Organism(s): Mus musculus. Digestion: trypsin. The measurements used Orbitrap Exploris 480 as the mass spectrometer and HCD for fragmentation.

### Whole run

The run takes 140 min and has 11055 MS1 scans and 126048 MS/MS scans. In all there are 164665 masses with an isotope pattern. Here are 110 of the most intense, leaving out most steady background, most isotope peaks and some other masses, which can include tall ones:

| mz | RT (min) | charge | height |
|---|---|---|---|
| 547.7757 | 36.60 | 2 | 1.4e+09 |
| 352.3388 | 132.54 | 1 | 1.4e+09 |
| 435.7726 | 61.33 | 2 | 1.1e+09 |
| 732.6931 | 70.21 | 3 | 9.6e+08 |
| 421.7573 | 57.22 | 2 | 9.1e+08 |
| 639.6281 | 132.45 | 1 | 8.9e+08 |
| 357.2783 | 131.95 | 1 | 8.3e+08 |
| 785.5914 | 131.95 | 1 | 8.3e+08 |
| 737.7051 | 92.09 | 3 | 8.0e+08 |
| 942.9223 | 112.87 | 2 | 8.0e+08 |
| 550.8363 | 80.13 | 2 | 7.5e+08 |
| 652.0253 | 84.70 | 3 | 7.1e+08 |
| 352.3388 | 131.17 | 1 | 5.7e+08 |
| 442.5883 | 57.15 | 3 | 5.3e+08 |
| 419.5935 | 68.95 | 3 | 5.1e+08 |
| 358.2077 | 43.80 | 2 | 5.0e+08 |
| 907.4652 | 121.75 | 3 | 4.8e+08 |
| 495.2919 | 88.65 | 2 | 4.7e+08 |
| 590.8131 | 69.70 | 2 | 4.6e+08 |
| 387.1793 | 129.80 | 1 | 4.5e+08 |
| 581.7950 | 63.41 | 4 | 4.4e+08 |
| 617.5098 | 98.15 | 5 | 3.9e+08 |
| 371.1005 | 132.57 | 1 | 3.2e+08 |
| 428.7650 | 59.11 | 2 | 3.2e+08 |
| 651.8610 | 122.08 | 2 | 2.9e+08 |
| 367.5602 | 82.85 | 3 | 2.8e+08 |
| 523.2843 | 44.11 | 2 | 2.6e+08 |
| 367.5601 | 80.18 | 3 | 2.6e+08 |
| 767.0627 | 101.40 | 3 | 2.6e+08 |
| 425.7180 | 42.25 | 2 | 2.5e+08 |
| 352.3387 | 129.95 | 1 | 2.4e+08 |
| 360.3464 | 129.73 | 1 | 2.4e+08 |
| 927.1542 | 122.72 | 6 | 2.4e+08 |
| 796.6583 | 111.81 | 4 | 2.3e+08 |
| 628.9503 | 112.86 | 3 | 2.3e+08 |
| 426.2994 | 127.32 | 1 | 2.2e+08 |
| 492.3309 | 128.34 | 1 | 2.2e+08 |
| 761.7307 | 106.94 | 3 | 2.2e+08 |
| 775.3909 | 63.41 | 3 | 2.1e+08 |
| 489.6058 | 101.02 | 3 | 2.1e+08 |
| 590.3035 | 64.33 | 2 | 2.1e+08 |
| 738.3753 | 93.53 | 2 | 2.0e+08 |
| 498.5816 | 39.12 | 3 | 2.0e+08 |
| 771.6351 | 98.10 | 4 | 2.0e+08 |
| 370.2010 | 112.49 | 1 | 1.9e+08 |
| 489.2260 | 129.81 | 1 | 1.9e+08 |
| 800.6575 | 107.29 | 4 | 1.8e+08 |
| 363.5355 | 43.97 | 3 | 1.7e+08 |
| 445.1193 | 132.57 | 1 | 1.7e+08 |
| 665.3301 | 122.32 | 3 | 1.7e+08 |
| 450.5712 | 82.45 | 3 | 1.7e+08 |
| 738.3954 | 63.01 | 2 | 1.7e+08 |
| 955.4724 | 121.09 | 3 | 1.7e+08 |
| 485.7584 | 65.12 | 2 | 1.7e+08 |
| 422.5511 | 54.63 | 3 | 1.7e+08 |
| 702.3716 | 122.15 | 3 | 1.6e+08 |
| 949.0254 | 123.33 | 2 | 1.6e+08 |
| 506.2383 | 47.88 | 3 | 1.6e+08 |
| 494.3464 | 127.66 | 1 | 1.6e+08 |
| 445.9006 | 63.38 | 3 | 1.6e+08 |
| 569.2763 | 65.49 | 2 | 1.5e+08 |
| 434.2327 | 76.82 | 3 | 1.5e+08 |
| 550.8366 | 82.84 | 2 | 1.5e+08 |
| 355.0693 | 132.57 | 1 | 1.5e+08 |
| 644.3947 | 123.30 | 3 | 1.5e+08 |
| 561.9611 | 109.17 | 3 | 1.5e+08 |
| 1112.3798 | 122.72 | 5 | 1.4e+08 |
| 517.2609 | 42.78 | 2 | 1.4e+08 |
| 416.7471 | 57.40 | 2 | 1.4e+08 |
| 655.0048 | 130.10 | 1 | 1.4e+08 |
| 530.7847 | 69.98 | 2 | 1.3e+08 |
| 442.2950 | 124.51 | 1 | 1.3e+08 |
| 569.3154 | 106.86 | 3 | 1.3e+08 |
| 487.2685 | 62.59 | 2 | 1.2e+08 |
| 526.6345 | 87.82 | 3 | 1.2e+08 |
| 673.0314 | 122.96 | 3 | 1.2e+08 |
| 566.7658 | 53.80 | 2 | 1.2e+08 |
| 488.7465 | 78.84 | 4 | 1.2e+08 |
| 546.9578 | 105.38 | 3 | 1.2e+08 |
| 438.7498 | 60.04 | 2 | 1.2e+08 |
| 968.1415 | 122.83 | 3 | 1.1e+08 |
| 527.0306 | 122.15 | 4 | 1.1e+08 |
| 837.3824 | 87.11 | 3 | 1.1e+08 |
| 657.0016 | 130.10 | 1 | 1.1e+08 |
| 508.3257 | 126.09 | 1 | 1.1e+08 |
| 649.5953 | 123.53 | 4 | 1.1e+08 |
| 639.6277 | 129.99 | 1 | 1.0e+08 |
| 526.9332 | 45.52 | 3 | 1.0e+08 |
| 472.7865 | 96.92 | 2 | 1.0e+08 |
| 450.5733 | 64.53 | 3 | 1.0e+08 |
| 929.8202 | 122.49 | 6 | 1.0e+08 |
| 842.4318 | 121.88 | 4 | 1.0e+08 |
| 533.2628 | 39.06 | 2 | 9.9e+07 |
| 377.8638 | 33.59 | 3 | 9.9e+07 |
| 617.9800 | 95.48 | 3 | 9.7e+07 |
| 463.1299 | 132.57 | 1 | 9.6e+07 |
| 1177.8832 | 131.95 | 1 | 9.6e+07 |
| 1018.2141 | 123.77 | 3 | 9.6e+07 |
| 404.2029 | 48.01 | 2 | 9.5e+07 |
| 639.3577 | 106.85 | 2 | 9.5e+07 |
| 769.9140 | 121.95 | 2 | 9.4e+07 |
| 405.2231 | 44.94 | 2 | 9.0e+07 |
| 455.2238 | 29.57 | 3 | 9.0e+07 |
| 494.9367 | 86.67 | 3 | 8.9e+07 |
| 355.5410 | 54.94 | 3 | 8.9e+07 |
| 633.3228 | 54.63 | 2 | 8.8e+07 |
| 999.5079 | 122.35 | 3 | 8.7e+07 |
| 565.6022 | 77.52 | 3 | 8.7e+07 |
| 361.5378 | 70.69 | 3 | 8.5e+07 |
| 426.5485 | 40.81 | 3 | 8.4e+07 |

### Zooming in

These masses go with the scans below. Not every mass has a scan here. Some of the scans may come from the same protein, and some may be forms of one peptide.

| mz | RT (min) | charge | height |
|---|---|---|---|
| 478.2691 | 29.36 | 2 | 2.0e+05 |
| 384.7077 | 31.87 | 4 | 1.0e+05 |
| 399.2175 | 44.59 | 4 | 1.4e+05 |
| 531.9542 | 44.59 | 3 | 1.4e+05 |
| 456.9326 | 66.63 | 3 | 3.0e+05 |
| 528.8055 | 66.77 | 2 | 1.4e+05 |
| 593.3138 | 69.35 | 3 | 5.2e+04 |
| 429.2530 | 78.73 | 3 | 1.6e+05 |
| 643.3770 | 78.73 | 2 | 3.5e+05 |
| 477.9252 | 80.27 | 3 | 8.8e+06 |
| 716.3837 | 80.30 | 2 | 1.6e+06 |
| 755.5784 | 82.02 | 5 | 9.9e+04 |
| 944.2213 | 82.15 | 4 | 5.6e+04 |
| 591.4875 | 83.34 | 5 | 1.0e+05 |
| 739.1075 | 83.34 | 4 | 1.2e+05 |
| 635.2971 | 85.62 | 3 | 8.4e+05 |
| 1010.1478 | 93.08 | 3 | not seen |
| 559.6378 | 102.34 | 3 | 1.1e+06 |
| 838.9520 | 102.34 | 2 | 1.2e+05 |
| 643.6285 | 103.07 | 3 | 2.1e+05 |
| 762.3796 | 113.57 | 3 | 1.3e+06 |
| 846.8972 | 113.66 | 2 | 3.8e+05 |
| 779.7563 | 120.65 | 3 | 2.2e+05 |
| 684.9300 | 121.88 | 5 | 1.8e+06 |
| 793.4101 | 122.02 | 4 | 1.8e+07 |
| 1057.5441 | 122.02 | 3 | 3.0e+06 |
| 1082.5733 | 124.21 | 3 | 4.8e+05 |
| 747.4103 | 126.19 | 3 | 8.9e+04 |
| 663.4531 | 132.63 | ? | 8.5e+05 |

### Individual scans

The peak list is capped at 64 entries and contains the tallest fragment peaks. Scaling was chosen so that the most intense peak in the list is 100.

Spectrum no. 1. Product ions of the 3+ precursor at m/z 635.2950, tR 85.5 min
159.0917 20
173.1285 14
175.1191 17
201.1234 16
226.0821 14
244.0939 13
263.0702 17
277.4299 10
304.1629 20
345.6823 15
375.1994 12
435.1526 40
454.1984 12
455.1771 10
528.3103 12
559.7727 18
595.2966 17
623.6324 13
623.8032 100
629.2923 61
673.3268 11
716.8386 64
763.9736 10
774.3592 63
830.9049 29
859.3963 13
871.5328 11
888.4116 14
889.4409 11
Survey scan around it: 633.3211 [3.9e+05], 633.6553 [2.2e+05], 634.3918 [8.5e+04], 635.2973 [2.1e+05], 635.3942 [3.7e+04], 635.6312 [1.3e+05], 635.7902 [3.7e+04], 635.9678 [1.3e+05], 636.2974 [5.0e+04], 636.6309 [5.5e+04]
Ions assigned:
  175.1191 y1+
  304.1629 y2+
  345.6823 y5++
  559.7727 y9++
  595.2966 y10++
  623.8032 y11++
  716.8386 y12++
  774.3592 y13++
  830.9049 y14++
  888.4116 y15++
  244.0939 b2+
  673.3268 y5-NH3+
  859.3963 y7-NH3+
  226.0821 b2-H2O+
  454.1984 b4-H2O+
  455.1771 b4-NH3+
  629.2923 p-H2O+++
  159.0917 immonium W
Best hit: QDIDWGALEGETREER
Est. probability: 99%
Protein: Plastin-2 (Lcp1, Q61233)

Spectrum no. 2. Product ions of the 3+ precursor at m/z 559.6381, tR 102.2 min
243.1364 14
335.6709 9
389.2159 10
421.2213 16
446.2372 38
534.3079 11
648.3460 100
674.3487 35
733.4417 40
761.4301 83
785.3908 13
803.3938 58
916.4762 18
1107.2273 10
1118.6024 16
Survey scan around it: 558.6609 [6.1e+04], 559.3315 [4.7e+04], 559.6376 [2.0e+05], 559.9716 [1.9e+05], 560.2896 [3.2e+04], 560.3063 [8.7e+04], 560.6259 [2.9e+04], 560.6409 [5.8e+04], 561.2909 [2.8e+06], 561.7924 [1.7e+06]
Ions assigned:
  389.2159 y4+
  446.2372 y5+
  674.3487 y7+
  803.3938 y8+
  916.4762 y9+
  421.2213 b3+
  534.3079 b4+
  648.3460 b5+
  761.4301 b6+
  733.4417 a6+
  243.1364 internal LE
Best hit: RYTLNILEDIGGGQK
Est. probability: 99%
Protein: Plastin-2 (Lcp1, Q61233)

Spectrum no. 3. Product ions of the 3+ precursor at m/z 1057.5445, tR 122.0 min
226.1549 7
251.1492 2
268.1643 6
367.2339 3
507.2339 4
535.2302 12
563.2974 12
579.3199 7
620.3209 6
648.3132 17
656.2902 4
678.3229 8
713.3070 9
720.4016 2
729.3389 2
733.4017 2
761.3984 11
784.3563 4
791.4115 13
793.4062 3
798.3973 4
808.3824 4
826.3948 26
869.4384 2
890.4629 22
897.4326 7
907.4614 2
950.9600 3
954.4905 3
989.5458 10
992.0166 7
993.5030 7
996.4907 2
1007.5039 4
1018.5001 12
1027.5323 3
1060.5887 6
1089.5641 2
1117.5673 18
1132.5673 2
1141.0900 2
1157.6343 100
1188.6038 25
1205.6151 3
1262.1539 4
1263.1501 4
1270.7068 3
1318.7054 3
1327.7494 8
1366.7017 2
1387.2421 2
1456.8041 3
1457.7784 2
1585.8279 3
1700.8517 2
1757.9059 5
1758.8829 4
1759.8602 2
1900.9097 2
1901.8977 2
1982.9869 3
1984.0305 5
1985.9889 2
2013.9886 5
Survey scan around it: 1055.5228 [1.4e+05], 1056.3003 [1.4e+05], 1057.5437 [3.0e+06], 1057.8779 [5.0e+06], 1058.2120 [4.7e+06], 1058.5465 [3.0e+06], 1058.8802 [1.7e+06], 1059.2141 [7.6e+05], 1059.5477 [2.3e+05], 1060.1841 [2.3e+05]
Ions assigned:
  563.2974 y5+
  678.3229 y6+
  791.4115 y7+
  989.5458 y9+
  1060.5887 y10+
  1157.6343 y11+
  579.3199 y11++
  1270.7068 y12+
  1327.7494 y13+
  1456.8041 y14+
  1700.8517 y16+
  992.0166 y19++
  1027.5323 y20++
  1205.6151 y23++
  1262.1539 y24++
  1318.7054 y25++
  1387.2421 y26++
  535.2302 b4+
  648.3132 b5+
  761.3984 b6+
  1018.5001 b8+
  1117.5673 b9+
  1188.6038 b10+
  793.4062 b14++
  1900.9097 b17+
  950.9600 b17++
  2013.9886 b18+
  1007.5039 b18++
  1141.0900 b21++
  1132.5673 b21-NH3++
  507.2339 a4+
  620.3209 a5+
  733.4017 a6+
  1985.9889 a18+
  226.1549 internal PK
  251.1492 internal HL
  268.1643 internal VAP
  367.2339 internal PAVV
  656.2902 internal PKGDEE
  1901.8977 b17+ 13C
Best hit: AYYHLLEQVAPKGDEEGIPAVVIDMSGLR
Est. probability: 99%
Protein: Plastin-2 (Lcp1, Q61233)

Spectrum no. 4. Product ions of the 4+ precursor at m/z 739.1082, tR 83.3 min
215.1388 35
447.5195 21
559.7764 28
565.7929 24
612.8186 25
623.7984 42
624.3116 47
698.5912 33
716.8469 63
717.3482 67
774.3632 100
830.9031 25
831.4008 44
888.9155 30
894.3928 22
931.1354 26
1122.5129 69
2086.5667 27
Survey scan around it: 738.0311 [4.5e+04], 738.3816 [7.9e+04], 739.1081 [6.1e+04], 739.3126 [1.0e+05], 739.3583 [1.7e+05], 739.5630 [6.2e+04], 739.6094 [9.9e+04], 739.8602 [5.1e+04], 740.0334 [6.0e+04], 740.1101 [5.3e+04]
Against scan 1, the neutral mass is about 1049.54 Da heavier. Recurring here: scan 1's y9++, y12++, y13++ and y14++.
Ions assigned:
  559.7764 y9++
  716.8469 y12++
  774.3632 y13++
  830.9031 y14++
  1122.5129 y19++
  717.3482 y12++ 13C
  831.4008 y14++ 13C
Best hit: YPALHKPENQDIDWGALEGETREER
Est. probability: 90%
Protein: Plastin-2 (Lcp1, Q61233)

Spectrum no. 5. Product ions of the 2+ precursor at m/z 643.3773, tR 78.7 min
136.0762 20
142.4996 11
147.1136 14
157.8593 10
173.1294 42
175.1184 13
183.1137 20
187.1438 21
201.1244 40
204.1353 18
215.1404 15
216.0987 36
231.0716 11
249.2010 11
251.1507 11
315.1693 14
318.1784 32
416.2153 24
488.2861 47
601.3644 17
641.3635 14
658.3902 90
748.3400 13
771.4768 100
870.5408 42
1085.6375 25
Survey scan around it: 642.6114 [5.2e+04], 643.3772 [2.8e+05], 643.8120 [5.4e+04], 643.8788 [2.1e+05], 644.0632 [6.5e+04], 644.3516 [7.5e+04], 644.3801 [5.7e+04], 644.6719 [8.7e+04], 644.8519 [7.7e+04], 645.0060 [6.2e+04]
Ions assigned:
  147.1136 y1+
  204.1353 y2+
  318.1784 y3+
  488.2861 y5+
  601.3644 y6+
  658.3902 y7+
  771.4768 y8+
  870.5408 y9+
  1085.6375 y11+
  201.1244 b2+
  416.2153 b4+
  641.3635 y7-NH3+
  183.1137 b2-H2O+
  173.1294 a2+
  216.0987 internal SQ
  315.1693 internal SQV
Best hit: VTSQVLGLGINGK
Est. probability: 99%
Protein: MAP kinase-activated protein kinase 2 (Mapkapk2, P49138)

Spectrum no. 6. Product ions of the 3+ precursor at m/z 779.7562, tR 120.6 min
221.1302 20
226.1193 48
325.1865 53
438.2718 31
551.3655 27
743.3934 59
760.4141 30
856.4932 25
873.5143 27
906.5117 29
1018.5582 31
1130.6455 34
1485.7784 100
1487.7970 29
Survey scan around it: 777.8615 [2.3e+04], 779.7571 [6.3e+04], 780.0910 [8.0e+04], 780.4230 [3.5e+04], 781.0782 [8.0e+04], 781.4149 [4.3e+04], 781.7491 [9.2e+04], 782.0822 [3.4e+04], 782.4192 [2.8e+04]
Ions assigned:
  760.4141 y6+
  873.5143 y7+
  1130.6455 y9+
  1485.7784 y12+
  743.3934 y12++
  856.4932 y14++
  1018.5582 y17++
  226.1193 internal PQ
  325.1865 internal VPQ
  438.2718 internal PQVL
Best hit: DSVPQVLLPEEEKLIIEETR
Est. probability: 90%
Protein: Rho guanine nucleotide exchange factor 6 (Arhgef6, Q8K4I3)

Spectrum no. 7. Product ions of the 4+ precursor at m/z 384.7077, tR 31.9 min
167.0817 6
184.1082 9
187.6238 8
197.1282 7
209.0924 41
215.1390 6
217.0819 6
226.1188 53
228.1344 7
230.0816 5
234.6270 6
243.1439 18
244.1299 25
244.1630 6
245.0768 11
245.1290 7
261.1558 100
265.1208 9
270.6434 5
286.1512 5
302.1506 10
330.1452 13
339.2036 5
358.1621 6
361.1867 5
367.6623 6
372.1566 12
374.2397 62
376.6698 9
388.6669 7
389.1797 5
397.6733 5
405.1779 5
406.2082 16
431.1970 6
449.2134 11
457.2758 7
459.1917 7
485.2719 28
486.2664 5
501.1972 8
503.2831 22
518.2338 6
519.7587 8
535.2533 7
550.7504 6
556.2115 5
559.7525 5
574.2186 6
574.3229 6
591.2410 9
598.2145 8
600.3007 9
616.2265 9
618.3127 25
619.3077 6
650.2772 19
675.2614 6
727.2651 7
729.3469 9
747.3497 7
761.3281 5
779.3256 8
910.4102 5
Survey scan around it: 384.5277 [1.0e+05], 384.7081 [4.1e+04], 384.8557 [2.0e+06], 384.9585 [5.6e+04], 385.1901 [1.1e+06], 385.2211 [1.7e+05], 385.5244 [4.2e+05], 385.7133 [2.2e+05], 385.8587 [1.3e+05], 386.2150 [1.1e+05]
Ions assigned:
  261.1558 y2+
  374.2397 y3+
  187.6238 y3++
  244.1630 y4++
  245.0768 b2+
  675.2614 b6+
  244.1299 y2-NH3+
  217.0819 a2+
  302.1506 internal AMV
  431.1970 internal AMVE
Best hit: EDAMVEFVKLLNK
Est. probability: 35%
Protein: Golgi resident protein GCP60 (Acbd3, Q8BMP6), if the peptide is right
Looks chimeric with: NKYEDEINK/3 at m/z 384.86, with b2+ 243.1439, b3+ 406.2082, y4+ 503.2831, b4+ 535.2533, y5+ 618.3127, b5+ 650.2772, y6+ 747.3497, b6+ 779.3256, y7+ 910.4102

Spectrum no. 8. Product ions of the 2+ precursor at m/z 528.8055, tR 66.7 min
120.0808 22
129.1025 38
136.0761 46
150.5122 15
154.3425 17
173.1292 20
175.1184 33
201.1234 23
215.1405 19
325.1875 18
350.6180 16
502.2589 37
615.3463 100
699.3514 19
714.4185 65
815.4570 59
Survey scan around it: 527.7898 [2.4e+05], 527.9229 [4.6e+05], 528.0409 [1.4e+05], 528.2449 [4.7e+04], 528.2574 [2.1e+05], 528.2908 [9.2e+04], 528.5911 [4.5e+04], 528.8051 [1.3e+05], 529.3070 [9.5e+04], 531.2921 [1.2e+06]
Ions assigned:
  175.1184 y1+
  502.2589 y4+
  615.3463 y5+
  714.4185 y6+
  815.4570 y7+
  325.1875 b4-H2O+
  173.1292 internal TV-CO
  201.1234 internal TV
  215.1405 internal LT
Best hit: AGLTVITPER
Est. probability: 99%
Protein: Arf-GAP with dual PH domain-containing protein 2 (Adap2, Q8R2V5)

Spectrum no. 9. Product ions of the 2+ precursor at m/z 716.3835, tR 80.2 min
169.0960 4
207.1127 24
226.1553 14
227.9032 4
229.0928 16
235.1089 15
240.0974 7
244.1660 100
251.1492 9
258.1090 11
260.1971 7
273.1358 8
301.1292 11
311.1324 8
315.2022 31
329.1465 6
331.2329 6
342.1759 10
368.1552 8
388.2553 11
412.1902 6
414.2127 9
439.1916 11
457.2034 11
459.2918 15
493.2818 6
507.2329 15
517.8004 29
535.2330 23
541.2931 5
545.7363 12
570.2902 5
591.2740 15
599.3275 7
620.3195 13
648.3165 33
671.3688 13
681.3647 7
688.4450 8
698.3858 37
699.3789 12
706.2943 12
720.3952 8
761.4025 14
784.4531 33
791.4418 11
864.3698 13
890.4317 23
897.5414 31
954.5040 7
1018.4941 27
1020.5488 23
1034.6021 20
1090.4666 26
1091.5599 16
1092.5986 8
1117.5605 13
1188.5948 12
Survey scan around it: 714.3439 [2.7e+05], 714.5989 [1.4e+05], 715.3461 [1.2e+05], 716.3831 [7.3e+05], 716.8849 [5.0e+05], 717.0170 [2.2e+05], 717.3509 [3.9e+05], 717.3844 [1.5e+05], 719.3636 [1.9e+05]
Compared with scan 3, the neutral mass is about 1738.86 Da lighter. Recurring here: that scan's b4+, b5+, b6+, b8+, b9+ and b10+. Shifted by that mass, divided by the ion's charge: that scan's y26++ to 517.8004 (y9++ here).
Ions assigned:
  244.1660 y2+
  315.2022 y3+
  671.3688 y6+
  784.4531 y7+
  897.5414 y8+
  1034.6021 y9+
  517.8004 y9++
  599.3275 y10++
  235.1089 b2+
  535.2330 b4+
  648.3165 b5+
  761.4025 b6+
  890.4317 b7+
  1018.4941 b8+
  1117.5605 b9+
  1188.5948 b10+
  226.1553 y2-H2O+
  207.1127 a2+
  507.2329 a4+
  620.3195 a5+
  169.0960 internal AP
  240.0974 internal EQ-H2O
  251.1492 internal HL
  258.1090 internal EQ
  273.1358 internal YH-CO
  301.1292 internal YH
  414.2127 internal YHL
Best hit: AYYHLLEQVAPK
Est. probability: 99%
Protein: Plastin-2 (Lcp1, Q61233)

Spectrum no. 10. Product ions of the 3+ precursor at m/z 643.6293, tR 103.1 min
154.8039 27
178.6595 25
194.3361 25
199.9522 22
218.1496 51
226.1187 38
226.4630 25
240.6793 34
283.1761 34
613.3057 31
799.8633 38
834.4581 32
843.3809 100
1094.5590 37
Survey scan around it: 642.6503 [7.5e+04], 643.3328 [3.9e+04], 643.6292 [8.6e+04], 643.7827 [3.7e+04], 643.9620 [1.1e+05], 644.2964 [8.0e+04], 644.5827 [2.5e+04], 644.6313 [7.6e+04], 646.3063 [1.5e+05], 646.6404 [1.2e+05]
Ions assigned:
  218.1496 y2+
  1094.5590 y9+
  613.3057 y10++
  799.8633 y13++
  843.3809 y14++
  226.1187 b3-H2O+
Best hit: GSVSDEEMMELREAFAK
Est. probability: 90%
Protein: Plastin-2 (Lcp1, Q61233)

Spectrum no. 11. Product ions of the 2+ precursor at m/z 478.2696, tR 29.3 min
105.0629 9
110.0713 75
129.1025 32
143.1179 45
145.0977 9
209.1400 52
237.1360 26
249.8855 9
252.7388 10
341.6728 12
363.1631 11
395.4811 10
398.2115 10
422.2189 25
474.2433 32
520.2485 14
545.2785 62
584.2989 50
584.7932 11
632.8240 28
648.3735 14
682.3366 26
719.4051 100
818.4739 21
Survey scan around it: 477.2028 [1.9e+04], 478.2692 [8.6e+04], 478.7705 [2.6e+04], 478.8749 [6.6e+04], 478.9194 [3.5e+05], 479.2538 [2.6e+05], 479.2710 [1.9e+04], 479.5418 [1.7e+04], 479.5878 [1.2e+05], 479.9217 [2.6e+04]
Ions assigned:
  648.3735 y6+
  719.4051 y7+
  818.4739 y8+
  237.1360 b2+
  209.1400 a2+
  110.0713 immonium H
Best hit: HVAATSLTR
Est. probability: 90%
Protein: Huntingtin (Htt, P42859)

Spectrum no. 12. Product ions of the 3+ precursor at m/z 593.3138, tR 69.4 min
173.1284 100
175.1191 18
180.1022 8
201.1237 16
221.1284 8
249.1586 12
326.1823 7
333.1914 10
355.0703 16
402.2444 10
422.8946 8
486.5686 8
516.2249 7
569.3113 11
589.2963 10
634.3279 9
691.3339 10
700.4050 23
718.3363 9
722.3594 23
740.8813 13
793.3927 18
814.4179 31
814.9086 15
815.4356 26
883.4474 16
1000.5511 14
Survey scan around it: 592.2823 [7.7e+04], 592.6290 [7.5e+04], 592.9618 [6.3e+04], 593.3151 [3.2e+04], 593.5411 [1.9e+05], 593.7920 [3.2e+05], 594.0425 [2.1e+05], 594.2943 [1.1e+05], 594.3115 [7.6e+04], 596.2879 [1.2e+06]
Ions assigned: -
Best hit: not identified

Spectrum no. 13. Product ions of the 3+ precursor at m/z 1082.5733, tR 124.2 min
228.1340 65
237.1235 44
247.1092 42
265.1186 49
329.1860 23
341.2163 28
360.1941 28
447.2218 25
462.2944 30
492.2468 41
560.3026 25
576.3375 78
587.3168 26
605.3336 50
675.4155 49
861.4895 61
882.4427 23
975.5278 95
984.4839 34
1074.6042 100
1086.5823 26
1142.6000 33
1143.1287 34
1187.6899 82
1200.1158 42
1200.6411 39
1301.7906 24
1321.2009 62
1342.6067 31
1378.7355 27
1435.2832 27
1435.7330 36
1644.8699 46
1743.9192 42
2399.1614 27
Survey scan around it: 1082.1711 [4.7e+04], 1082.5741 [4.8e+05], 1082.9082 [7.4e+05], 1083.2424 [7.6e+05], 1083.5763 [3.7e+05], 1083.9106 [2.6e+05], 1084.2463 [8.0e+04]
Ions assigned:
  462.2944 y4+
  576.3375 y5+
  675.4155 y6+
  861.4895 y7+
  975.5278 y8+
  1074.6042 y9+
  1187.6899 y10+
  1644.8699 y14+
  1743.9192 y15+
  1142.6000 y21++
  1200.1158 y22++
  1321.2009 y24++
  265.1186 b2+
  492.2468 b4+
  605.3336 b5+
  1086.5823 b20++
  247.1092 b2-H2O+
  360.1941 b3-H2O+
  587.3168 b5-H2O+
  237.1235 a2+
  228.1340 internal LN
  329.1860 internal TLN
Best hit: YTLNILEDIGGGQKVNDDIIVNWVNTTLK
Est. probability: 99%
Protein: Plastin-2 (Lcp1, Q61233)

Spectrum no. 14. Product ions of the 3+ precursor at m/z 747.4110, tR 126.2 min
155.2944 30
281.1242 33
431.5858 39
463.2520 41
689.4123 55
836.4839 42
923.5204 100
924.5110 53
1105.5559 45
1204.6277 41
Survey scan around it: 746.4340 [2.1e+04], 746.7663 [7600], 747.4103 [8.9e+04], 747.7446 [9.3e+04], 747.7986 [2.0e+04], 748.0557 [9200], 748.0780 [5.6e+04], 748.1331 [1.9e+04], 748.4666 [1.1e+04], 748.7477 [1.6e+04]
Ions assigned:
  463.2520 y5+
  689.4123 y7+
  836.4839 y8+
  923.5204 y9+
  1105.5559 b11+
  1204.6277 b12+
  924.5110 b18-NH3++
Best hit: FESGDVKATVAVLSFILSSAAK
Est. probability: 90%
Protein: COMM domain-containing protein 4 (Commd4, Q9CQ02)

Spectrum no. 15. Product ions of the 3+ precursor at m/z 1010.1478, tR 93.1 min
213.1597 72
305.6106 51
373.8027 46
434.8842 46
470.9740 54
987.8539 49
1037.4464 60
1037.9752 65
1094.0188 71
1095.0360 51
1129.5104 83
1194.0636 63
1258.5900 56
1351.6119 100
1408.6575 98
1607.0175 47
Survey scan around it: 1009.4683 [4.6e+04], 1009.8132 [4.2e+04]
Ions assigned:
  1037.4464 y20++
  1094.0188 y21++
  1129.5104 y22++
  1194.0636 y23++
  1258.5900 y24++
  1351.6119 y26++
  213.1597 b2+
Best hit: VLLGEEEALEDDSESRSDVSSSAFAASVK as its M+1 isotope
Est. probability: 90%
Protein: Huntingtin (Htt, P42859)

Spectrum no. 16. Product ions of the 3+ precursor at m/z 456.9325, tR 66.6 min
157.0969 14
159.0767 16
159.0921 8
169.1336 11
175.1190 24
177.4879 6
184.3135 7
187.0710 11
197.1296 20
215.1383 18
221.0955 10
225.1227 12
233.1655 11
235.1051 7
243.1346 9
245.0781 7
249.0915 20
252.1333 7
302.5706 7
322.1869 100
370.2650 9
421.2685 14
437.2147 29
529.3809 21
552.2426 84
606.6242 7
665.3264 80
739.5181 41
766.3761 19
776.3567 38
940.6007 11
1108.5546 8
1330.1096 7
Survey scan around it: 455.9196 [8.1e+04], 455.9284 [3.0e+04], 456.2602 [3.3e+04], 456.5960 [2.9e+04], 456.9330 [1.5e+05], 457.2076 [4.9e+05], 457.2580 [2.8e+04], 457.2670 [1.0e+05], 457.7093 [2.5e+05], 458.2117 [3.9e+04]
Ions assigned:
  175.1190 y1+
  529.3809 y4+
  739.5181 y6+
  370.2650 y6++
  940.6007 y8+
  243.1346 b2+
  225.1227 b2-H2O+
  215.1383 a2+
Best hit: IEDASNPLLLKR
Est. probability: 90%
Protein: MAP kinase-activated protein kinase 2 (Mapkapk2, P49138)

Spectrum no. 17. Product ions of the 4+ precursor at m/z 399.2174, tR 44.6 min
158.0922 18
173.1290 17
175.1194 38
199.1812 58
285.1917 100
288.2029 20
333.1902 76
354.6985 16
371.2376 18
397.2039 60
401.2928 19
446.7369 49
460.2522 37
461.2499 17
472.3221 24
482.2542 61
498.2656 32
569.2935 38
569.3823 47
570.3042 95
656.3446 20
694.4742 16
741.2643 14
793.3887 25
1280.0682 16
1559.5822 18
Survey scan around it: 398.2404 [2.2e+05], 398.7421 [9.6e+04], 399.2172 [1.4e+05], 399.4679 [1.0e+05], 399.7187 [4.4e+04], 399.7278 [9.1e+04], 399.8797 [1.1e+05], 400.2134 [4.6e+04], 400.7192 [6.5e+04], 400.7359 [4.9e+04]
Ions assigned:
  175.1194 y1+
  333.1902 y3+
  461.2499 y5+
  656.3446 b5+
  793.3887 b6+
  397.2039 b6++
  446.7369 b7++
  482.2542 b8++
  158.0922 y1-NH3+
Best hit: ERELQHVALGGAGTR
Est. probability: 99%
Protein: Secretory carrier-associated membrane protein 3 (Scamp3, O35609)

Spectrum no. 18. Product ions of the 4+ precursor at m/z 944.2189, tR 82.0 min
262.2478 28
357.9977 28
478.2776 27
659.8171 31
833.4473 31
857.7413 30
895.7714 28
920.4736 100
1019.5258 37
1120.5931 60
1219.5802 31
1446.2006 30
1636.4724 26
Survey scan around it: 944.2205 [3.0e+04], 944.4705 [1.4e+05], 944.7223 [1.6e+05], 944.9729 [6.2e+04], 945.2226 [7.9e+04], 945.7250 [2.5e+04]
Ions assigned:
  833.4473 y7+
  920.4736 y8+
  1019.5258 y9+
  1120.5931 y10+
  478.2776 b4+
  659.8171 b11++
Best hit: IQVHYYEDGNVQLVSHKDVQDSVTVSNEIQTTK
Est. probability: 60%
Protein: a variant or close relative of F-actin-capping protein subunit alpha-1 (Capza1, P47753), if the peptide is right

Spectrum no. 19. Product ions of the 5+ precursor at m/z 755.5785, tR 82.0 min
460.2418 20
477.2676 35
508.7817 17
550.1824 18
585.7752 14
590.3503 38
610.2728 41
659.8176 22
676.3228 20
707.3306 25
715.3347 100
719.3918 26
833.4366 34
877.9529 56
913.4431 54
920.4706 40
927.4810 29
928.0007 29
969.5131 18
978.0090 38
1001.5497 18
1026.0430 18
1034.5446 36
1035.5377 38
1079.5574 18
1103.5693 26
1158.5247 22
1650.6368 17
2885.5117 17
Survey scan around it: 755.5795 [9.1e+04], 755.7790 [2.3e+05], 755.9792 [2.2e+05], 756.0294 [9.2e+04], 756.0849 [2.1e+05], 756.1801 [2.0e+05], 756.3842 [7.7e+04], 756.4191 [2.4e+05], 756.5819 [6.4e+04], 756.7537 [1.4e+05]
Ions assigned:
  477.2676 y4+
  590.3503 y5+
  719.3918 y6+
  833.4366 y7+
  920.4706 y8+
  610.2728 b10++
  460.2418 y4-NH3+
Best hit: IQVHYYEDGNVQLVSHKDVQDSVTVSNEIQTTK
Est. probability: 60%
Protein: a variant or close relative of F-actin-capping protein subunit alpha-1 (Capza1, P47753), if the peptide is right

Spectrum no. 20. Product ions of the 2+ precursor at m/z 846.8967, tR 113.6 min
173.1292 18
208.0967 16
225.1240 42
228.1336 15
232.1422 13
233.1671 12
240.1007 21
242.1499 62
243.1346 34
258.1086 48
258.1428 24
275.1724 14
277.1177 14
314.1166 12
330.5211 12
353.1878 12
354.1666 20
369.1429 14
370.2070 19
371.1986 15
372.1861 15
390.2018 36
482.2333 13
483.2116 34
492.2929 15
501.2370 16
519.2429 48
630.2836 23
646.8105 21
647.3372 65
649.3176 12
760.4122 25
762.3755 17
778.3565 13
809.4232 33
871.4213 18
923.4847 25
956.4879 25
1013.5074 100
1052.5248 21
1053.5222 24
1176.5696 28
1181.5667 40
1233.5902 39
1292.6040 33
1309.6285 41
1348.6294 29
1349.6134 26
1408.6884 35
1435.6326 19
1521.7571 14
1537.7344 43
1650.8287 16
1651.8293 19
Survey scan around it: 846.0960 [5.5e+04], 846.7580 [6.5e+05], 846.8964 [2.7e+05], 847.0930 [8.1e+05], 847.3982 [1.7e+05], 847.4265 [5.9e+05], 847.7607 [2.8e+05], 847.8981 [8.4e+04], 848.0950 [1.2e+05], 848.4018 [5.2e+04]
Ions assigned:
  232.1422 y2+
  492.2929 y4+
  809.4232 y7+
  956.4879 y8+
  1013.5074 y9+
  1176.5696 y10+
  1233.5902 y11+
  1348.6294 y12+
  1435.6326 y13+
  258.1428 b3+
Best hit: SGLSDGYGFTTDLFGR
Est. probability: 99%
Protein: Heterogeneous nuclear ribonucleoprotein F (Hnrnpf, Q9Z2X1)

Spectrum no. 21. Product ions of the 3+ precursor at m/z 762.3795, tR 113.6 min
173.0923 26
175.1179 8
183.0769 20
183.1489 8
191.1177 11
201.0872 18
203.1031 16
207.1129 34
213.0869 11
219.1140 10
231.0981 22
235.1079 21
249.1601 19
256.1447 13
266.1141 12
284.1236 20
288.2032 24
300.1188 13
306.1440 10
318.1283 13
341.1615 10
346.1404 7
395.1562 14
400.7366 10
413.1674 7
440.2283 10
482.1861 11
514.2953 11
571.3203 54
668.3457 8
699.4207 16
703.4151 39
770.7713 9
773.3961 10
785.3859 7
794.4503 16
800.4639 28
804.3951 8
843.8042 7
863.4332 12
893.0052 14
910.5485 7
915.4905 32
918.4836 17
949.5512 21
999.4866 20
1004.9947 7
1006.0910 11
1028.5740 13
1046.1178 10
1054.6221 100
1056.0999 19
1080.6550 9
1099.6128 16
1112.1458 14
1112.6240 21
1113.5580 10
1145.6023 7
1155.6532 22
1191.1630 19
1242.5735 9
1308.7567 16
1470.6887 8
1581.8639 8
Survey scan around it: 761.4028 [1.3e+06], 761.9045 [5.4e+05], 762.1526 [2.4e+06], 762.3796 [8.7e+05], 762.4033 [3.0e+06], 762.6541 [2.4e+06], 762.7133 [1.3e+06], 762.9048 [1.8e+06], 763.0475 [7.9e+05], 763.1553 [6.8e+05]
Ions assigned:
  773.3961 y6+
  999.4866 y8+
  1242.5735 y10+
  1470.6887 y12+
  785.3859 y13++
  863.4332 y15++
  1004.9947 y17++
  249.1601 a2+
Best hit: LYPWGVVEVENPEHNDFLK
Est. probability: 90%
Protein: Septin-2 (Septin2, P42208)
Looks chimeric with: EATESFASDPILYRPVAVALDTKGPEIR/4 at m/z 762.15, with y1+ 175.1179, b2+ 201.0872, y2+ 288.2032, y5+ 571.3203, y6+ 699.4207, y7+ 800.4639, y8+ 915.4905, y9+ 1028.5740, y10+ 1099.6128

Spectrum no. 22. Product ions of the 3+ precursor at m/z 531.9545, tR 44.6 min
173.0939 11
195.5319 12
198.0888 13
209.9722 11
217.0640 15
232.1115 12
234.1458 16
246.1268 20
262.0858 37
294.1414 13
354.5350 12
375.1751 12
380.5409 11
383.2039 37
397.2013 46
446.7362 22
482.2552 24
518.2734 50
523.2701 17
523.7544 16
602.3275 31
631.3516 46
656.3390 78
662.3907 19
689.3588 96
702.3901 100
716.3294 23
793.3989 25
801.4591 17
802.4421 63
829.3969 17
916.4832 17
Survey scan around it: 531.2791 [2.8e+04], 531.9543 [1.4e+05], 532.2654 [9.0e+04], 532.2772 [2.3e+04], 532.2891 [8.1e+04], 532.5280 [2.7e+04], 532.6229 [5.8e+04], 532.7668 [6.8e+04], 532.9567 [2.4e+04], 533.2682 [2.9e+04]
Same neutral mass as scan 17, in a different charge state and at about the same time. Shared peaks include that scan's b5+, b6+, b6++, b7++ and b8++.
Ions assigned:
  518.2734 y6+
  631.3516 y7+
  702.3901 y8+
  801.4591 y9+
  656.3390 b5+
  793.3989 b6+
  397.2013 b6++
  446.7362 b7++
  482.2552 b8++
Best hit: ERELQHVALGGAGTR
Est. probability: 90%
Protein: Secretory carrier-associated membrane protein 3 (Scamp3, O35609)
Looks chimeric with: M[Oxidation]NLSAIQDR/2 at m/z 532.26, with b2+ 262.0858, y5+ 602.3275, y6+ 689.3588, y7+ 802.4421, y8+ 916.4832

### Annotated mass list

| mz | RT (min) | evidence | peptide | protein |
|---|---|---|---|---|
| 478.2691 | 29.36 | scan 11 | HVAATSLTR | Htt |
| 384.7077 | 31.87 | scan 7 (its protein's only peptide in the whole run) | EDAMVEFVKLLNK (only a guess) | Acbd3, if the peptide is right (rests on one peptide) |
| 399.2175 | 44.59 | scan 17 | ERELQHVALGGAGTR | Scamp3 |
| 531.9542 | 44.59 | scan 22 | ERELQHVALGGAGTR | Scamp3 |
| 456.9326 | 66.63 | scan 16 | IEDASNPLLLKR | Mapkapk2 |
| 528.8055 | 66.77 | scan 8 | AGLTVITPER | Adap2 |
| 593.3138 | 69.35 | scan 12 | no label | - |
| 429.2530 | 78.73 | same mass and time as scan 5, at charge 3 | VTSQVLGLGINGK | Mapkapk2 |
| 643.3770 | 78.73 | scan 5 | VTSQVLGLGINGK | Mapkapk2 |
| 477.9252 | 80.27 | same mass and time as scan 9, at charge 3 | AYYHLLEQVAPK | Lcp1 |
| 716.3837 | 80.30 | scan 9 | AYYHLLEQVAPK | Lcp1 |
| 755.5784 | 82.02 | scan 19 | IQVHYYEDGNVQLVSHKDVQDSVTVSNEIQTTK (uncertain) | a variant or close relative of Capza1, if the peptide is right |
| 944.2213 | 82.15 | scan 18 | IQVHYYEDGNVQLVSHKDVQDSVTVSNEIQTTK (uncertain) | a variant or close relative of Capza1, if the peptide is right |
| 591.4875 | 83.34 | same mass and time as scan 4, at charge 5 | YPALHKPENQDIDWGALEGETREER | Lcp1 |
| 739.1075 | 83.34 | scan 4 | YPALHKPENQDIDWGALEGETREER | Lcp1 |
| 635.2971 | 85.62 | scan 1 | QDIDWGALEGETREER | Lcp1 |
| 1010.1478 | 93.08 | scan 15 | VLLGEEEALEDDSESRSDVSSSAFAASVK as its M+1 isotope | Htt |
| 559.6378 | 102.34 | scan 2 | RYTLNILEDIGGGQK | Lcp1 |
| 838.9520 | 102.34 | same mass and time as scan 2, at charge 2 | RYTLNILEDIGGGQK | Lcp1 |
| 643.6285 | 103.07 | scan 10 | GSVSDEEMMELREAFAK | Lcp1 |
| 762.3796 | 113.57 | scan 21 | LYPWGVVEVENPEHNDFLK | Septin2 |
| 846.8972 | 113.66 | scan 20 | SGLSDGYGFTTDLFGR | Hnrnpf |
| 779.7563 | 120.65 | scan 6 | DSVPQVLLPEEEKLIIEETR | Arhgef6 |
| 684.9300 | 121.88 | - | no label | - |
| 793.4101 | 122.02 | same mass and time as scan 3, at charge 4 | AYYHLLEQVAPKGDEEGIPAVVIDMSGLR | Lcp1 |
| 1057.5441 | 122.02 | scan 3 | AYYHLLEQVAPKGDEEGIPAVVIDMSGLR | Lcp1 |
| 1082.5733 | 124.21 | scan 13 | YTLNILEDIGGGQKVNDDIIVNWVNTTLK | Lcp1 |
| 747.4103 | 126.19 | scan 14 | FESGDVKATVAVLSFILSSAAK | Commd4 |
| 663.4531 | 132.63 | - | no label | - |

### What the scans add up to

- Scans 1, 2, 3, 4, 9, 10 and 13: 7 peptides of Plastin-2 (Lcp1, Q61233). These scans cover residues 4-20, 298-326, 374-398 and 501-530 of its 627 residues.
- Scans 5 and 16: 2 peptides of MAP kinase-activated protein kinase 2 (Mapkapk2, P49138). These scans cover residues 51-63 and 361-372 of its 386 residues.
- Scans 11 and 15: 2 peptides of Huntingtin (Htt, P42859). These scans cover residues 422-450 and 905-913 of its 3119 residues.